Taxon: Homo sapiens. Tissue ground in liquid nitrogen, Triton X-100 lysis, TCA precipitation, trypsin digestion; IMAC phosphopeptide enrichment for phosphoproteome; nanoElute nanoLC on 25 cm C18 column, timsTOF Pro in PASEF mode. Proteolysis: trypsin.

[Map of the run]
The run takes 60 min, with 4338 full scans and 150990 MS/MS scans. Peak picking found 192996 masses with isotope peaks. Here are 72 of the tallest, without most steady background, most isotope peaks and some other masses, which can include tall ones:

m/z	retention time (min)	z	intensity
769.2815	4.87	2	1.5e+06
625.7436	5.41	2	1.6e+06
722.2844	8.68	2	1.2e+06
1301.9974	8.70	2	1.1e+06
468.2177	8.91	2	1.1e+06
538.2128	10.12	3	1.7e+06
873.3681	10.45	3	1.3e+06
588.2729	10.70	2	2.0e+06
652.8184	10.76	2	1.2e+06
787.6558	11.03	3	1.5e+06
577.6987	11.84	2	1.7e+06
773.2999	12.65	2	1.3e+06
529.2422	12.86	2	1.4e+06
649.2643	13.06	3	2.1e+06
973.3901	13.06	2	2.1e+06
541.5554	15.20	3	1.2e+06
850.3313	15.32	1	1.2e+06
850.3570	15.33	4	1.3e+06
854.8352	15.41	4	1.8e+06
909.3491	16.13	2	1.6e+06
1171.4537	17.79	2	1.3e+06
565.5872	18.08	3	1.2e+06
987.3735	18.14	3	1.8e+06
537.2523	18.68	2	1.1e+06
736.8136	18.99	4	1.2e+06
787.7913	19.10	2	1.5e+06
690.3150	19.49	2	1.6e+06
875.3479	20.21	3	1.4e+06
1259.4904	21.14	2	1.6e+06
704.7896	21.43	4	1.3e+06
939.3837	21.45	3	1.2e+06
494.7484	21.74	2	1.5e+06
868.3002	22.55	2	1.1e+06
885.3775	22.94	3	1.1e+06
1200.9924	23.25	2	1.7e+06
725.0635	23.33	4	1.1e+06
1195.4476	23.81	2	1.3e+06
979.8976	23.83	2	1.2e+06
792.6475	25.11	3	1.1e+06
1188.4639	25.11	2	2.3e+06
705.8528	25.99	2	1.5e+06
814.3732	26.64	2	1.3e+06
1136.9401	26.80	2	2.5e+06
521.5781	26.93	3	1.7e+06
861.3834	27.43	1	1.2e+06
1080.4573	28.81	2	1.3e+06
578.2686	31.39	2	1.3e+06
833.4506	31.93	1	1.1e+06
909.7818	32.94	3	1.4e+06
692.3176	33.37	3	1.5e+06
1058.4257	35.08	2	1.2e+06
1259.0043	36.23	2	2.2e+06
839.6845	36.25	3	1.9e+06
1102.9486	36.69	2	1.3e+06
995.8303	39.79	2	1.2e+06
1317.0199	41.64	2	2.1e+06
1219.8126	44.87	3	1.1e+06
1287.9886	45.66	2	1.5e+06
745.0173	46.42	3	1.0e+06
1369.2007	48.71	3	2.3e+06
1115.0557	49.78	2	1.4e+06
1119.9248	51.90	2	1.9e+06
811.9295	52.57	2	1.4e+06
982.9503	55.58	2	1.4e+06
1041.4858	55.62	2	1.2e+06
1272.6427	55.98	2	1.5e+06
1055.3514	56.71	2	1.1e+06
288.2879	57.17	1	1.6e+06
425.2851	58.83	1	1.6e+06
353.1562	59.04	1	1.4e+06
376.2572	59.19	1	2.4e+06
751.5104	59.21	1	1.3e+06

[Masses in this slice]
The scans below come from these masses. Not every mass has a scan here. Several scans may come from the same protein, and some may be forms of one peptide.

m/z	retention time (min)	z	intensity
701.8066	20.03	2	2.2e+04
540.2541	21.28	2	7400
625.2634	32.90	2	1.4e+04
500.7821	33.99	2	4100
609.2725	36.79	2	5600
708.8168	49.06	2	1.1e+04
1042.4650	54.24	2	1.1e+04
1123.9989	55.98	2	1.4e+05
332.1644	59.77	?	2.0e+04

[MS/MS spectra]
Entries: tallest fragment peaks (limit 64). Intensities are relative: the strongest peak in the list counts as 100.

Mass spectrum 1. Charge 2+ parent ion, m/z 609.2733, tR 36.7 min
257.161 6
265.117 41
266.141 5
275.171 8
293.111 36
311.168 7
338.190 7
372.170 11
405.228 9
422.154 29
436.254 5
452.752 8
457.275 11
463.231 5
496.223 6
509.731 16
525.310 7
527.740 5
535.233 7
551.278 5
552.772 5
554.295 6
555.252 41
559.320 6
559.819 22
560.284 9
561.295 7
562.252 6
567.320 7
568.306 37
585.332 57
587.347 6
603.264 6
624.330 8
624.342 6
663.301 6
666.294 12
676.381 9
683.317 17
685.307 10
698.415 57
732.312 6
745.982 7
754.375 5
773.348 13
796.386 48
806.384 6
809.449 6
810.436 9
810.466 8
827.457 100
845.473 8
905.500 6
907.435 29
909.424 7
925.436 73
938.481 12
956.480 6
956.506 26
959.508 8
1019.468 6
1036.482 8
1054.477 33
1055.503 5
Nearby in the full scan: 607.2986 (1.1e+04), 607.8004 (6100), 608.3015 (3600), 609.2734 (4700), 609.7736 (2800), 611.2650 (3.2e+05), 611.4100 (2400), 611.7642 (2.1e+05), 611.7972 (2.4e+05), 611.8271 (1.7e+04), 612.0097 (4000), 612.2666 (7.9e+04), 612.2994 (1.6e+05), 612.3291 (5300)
Sequences that fit:
1. YEELQS[Phospho]LAGK [80%]
2. YEELQVT[Phospho]AGK [20%]
More than one peptide fits the precursor and some of the fragments.
Fragment matches (first sequence): 257.161 is y3-H2O, 265.117 is a2, 275.171 is y3, 293.111 is b2, 422.154 is b3, 457.275 is y5-H3PO4, 463.231 is y8^2, 527.740 is y9^2, 535.233 is b4, 555.252 is y5, 560.284 is p-H3PO4^2, 585.332 is y6-H3PO4, 663.301 is b5, 666.294 is y6-NH3, 683.317 is y6, 698.415 is y7-H3PO4, 732.312 is b6-H3PO4, 796.386 is y7, 827.457 is y8-H3PO4, 907.435 is y8-H2O, 925.436 is y8, 956.506 is y9-H3PO4, 1036.482 is y9-H2O, 1054.477 is y9

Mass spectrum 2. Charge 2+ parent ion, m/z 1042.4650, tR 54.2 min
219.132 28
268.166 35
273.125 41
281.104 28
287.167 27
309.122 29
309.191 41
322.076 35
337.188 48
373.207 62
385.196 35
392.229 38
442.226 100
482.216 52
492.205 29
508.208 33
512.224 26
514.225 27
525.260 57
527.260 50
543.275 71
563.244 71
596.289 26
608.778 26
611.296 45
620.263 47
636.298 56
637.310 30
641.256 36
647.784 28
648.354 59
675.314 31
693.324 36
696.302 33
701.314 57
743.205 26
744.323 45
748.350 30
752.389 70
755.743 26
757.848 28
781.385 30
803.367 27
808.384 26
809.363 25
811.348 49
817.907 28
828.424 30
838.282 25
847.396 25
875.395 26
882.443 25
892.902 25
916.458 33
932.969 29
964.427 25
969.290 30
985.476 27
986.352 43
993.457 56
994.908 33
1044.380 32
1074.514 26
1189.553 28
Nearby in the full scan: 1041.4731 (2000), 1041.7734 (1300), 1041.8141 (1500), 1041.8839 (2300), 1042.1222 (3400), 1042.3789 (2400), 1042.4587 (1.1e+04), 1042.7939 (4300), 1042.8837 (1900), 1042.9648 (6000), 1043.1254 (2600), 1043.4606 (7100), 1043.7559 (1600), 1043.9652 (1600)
Sequences that fit:
1. TTSGYAGGLSSAYGGLTS[Phospho]PGLS [90%]
Fragment matches: 219.132 is y2, 268.166 is internal-PGL, 373.207 is y4, 442.226 is y5-H3PO4, 492.205 is b5-H2O, 543.275 is y6-H3PO4, 563.244 is b6-H2O, 620.263 is b7-H2O, 641.256 is y6, 808.384 is b9, 811.348 is y8, 964.427 is b11-H2O, 993.457 is p-H3PO4^2

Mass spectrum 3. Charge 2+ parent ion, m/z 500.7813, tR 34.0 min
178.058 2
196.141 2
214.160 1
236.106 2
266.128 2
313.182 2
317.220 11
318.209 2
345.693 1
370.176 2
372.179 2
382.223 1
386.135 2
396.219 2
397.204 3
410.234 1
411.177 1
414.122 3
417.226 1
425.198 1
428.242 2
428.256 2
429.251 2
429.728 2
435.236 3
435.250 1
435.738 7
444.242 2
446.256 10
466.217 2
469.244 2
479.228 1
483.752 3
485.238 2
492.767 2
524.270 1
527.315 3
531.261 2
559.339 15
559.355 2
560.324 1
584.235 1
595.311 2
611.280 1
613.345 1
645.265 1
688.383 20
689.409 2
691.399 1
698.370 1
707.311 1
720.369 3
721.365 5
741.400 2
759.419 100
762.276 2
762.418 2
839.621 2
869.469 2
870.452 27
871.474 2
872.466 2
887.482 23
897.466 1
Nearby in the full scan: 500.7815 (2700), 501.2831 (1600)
Sequences that fit:
1. LQAEIEGLK [98%]
Fragment matches: 313.182 is b3, 317.220 is y3, 425.198 is b4-NH3, 428.256 is y4-H2O, 435.236 is y8-H2O^2, 444.242 is y8^2, 446.256 is y4, 559.339 is y5, 688.383 is y6, 741.400 is y7-H2O, 759.419 is y7, 869.469 is y8-H2O, 870.452 is y8-NH3, 887.482 is y8

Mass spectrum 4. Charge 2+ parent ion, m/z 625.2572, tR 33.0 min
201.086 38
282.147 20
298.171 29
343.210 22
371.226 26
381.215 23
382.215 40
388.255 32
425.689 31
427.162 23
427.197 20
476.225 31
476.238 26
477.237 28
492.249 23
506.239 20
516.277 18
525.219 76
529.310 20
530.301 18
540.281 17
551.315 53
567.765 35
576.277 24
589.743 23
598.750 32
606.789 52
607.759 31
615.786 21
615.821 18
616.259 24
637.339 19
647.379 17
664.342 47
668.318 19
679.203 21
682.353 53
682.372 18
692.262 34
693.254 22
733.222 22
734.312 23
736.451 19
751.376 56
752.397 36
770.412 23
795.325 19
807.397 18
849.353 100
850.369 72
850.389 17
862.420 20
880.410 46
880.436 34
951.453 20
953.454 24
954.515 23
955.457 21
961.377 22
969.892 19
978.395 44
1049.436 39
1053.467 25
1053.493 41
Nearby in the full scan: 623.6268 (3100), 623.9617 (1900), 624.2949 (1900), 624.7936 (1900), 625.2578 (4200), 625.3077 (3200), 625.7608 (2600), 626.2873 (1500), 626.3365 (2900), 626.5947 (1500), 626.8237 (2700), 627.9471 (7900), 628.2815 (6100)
Sequences that fit:
1. AEAES[Phospho]MYQIK [99%]
Fragment matches: 201.086 is b2, 371.226 is y3-NH3, 388.255 is y3, 476.238 is y8-H3PO4^2, 525.219 is y8^2, 551.315 is y4, 576.277 is p-H3PO4^2, 589.743 is y9^2, 616.259 is p-H2O^2, 682.353 is y5, 751.376 is y6-H3PO4, 849.353 is y6, 880.410 is y7-H3PO4, 951.453 is y8-H3PO4, 961.377 is y7-NH3, 978.395 is y7, 1049.436 is y8

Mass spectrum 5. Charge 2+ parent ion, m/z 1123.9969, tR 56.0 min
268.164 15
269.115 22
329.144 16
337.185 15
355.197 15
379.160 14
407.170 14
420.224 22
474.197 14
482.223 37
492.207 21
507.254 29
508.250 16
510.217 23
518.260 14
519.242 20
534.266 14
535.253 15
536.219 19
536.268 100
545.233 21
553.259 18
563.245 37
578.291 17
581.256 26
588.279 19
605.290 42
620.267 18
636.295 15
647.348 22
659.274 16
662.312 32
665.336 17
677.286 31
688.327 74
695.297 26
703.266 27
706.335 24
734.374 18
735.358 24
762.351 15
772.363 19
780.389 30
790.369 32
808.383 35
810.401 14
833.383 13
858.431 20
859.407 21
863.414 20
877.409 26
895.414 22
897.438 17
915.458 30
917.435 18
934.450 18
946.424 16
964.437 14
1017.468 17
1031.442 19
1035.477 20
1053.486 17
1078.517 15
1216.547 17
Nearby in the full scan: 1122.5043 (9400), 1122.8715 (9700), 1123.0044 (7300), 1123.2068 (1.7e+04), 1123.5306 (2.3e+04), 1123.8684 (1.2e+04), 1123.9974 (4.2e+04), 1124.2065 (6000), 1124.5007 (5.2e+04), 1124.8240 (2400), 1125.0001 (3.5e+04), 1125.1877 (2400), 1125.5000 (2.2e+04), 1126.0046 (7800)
Sequences that fit:
1. TTSGYAGGLSSAYGGLTS[Phospho]PGLSY [98%]
Fragment matches: 268.164 is internal-PGL, 269.115 is y2, 329.144 is b4-H2O, 355.197 is internal-PGLS, 379.160 is internal-SGYA, 482.223 is a5, 492.207 is b5-H2O, 510.217 is b5, 518.260 is y5-H2O, 536.268 is y5, 553.259 is a6, 563.245 is b6-H2O, 581.256 is b6, 605.290 is y6-H3PO4, 620.267 is b7-H2O, 677.286 is b8-H2O, 695.297 is b8, 703.266 is y6, 706.335 is y7-H3PO4, 780.389 is a9, 790.369 is b9-H2O, 808.383 is b9, 877.409 is b10-H2O, 895.414 is b10, 964.437 is b11-H2O, 1031.442 is y10, 1035.477 is b12-H2O, 1053.486 is b12, 1216.547 is b13

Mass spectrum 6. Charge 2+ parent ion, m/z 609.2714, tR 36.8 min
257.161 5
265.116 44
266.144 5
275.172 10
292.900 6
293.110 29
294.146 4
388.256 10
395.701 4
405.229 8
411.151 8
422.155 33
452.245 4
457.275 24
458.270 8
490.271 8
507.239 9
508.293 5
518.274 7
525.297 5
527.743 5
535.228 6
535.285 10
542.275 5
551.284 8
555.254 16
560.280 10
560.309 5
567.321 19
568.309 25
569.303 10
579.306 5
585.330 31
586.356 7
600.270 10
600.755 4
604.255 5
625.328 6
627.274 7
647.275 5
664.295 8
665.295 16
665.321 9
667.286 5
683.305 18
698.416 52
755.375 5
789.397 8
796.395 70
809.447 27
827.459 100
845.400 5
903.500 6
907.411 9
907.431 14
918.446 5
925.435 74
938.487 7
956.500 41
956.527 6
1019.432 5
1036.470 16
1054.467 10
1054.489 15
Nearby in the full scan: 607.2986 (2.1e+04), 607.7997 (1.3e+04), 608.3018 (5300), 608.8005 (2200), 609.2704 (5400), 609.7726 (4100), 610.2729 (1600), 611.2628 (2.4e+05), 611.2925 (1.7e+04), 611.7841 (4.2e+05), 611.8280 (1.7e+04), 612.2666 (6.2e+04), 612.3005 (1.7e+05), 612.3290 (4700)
Sequences that fit:
1. YEELQS[Phospho]LAGK [95%]
2. YEELQVT[Phospho]AGK [5%]
More than one peptide fits the precursor and some of the fragments.
Fragment matches (first sequence): 257.161 is y3-H2O, 265.116 is a2, 275.172 is y3, 293.110 is b2, 388.256 is y4, 422.155 is b3, 457.275 is y5-H3PO4, 527.743 is y9^2, 555.254 is y5, 560.280 is p-H3PO4^2, 585.330 is y6-H3PO4, 600.270 is p-H2O^2, 600.755 is p-NH3^2, 665.295 is y6-H2O, 683.305 is y6, 698.416 is y7-H3PO4, 796.395 is y7, 827.459 is y8-H3PO4, 845.400 is b7-H3PO4, 907.431 is y8-H2O, 925.435 is y8, 956.500 is y9-H3PO4, 1036.470 is y9-H2O, 1054.489 is y9

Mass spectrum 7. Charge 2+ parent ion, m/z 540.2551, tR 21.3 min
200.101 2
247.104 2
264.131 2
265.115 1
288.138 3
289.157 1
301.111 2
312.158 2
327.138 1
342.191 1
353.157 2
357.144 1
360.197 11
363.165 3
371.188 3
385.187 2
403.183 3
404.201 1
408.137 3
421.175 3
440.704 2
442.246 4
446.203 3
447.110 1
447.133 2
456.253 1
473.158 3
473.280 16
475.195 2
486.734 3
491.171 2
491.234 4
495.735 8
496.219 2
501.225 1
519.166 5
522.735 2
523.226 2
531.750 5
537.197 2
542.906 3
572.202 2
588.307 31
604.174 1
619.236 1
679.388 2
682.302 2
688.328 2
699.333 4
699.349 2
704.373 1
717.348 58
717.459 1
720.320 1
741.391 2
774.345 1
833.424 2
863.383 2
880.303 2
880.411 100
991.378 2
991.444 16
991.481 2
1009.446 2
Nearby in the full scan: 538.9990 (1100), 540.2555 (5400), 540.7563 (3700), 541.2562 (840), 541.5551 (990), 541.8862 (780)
Sequences that fit:
1. AQYEDIANR [99%]
Fragment matches: 200.101 is b2, 289.157 is y2, 360.197 is y3, 363.165 is b3, 408.137 is internal-YED, 440.704 is y7^2, 456.253 is y4-NH3, 473.280 is y4, 495.735 is y8-H2O^2, 588.307 is y5, 699.333 is y6-H2O, 717.348 is y6, 720.320 is b6, 863.383 is y7-NH3, 880.411 is y7, 991.444 is y8-NH3

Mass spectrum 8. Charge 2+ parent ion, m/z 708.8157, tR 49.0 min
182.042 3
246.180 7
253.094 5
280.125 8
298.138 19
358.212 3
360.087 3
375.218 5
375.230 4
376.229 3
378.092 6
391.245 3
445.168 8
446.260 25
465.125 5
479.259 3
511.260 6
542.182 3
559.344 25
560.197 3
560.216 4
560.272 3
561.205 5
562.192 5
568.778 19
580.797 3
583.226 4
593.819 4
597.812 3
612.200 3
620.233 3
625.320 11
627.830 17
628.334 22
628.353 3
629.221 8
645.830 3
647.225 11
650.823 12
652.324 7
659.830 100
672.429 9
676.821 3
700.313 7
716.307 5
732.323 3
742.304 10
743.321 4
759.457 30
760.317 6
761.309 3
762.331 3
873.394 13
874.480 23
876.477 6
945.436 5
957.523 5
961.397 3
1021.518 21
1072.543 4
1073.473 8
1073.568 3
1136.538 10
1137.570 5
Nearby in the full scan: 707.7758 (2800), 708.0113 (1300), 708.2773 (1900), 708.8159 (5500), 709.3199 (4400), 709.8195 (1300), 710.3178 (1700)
Sequences that fit:
1. S[Phospho]LDM[Oxidation]DSIIAEVK [99%]
Fragment matches: 246.180 is y2, 253.094 is a2, 298.138 is b3-H3PO4, 375.218 is y3, 378.092 is internal-DM[Oxidation]D, 445.168 is b4-H3PO4, 446.260 is y4, 465.125 is internal-DM[Oxidation]DS, 511.260 is y9^2, 559.344 is y5, 560.197 is b5-H3PO4, 560.272 is y10-NH3^2, 568.778 is y10^2, 625.320 is y11^2, 647.225 is b6-H3PO4, 659.830 is p-H3PO4^2, 672.429 is y6, 676.821 is p-CH4SO^2, 700.313 is p-NH3^2, 759.457 is y7, 760.317 is b7-H3PO4, 873.394 is b8-H3PO4, 874.480 is y8, 957.523 is y9-CH4SO, 1021.518 is y9, 1072.543 is y10-CH4SO, 1073.473 is b10-H3PO4, 1136.538 is y10

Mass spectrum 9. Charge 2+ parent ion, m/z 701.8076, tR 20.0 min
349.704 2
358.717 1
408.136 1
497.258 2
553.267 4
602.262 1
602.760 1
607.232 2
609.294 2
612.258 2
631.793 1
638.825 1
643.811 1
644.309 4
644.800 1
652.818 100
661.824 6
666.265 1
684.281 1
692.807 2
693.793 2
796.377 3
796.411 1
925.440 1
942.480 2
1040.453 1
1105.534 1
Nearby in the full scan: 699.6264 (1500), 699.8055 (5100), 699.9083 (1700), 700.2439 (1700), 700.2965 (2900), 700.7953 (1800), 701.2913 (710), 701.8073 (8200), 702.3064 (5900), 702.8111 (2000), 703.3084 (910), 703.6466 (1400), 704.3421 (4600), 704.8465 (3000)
Against scan 7, this peptide measures about 323.11 Da heavier. Moved by the same mass, divided by the ion's charge: that scan's y2 to 612.258 (y4 here), y4 to 796.377 (y6 here), y6 to 1040.453 (y8 here), y7^2 to 602.262 (y9^2 here).
Sequences that fit:
1. AQYEDIANRS[Phospho]R [90%]
Fragment matches: 349.704 is y6-H3PO4^2, 408.136 is internal-YED, 553.267 is y9-H3PO4^2, 602.262 is y9^2, 602.760 is y9^2+i, 607.232 is b5, 612.258 is y4, 652.818 is p-H3PO4^2, 666.265 is y5-NH3, 692.807 is p-H2O^2, 796.377 is y6, 942.480 is y8-H3PO4, 1040.453 is y8, 1105.534 is y9-H3PO4

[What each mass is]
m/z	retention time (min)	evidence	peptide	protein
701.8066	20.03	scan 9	AQYEDIANRS[Phospho]R	KRT8 (or a close relative)
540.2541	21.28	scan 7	AQYEDIANR	KRT8 (or a close relative)
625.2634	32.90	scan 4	AEAES[Phospho]MYQIK	KRT8 (or a close relative)
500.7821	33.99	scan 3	LQAEIEGLK	KRT8 (or a close relative)
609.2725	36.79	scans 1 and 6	YEELQS[Phospho]LAGK	KRT8 (or a close relative)
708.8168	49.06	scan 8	S[Phospho]LDM[Oxidation]DSIIAEVK	KRT8 (or a close relative)
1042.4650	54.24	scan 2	TTSGYAGGLSSAYGGLTS[Phospho]PGLS	KRT8 (or a close relative)
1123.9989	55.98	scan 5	TTSGYAGGLSSAYGGLTS[Phospho]PGLSY	KRT8 (or a close relative)
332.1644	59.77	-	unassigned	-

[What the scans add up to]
- Scans 2, 3, 4, 5, 6, 7, 8 and 9: 8 peptides of Keratin, type II cytoskeletal 8 (KRT8, P05787). These scans cover residues 253-295, 317-325 and 415-437 of its 483 residues. 2 of the peptides could also come from a close relative. Scan 1 may belong here too.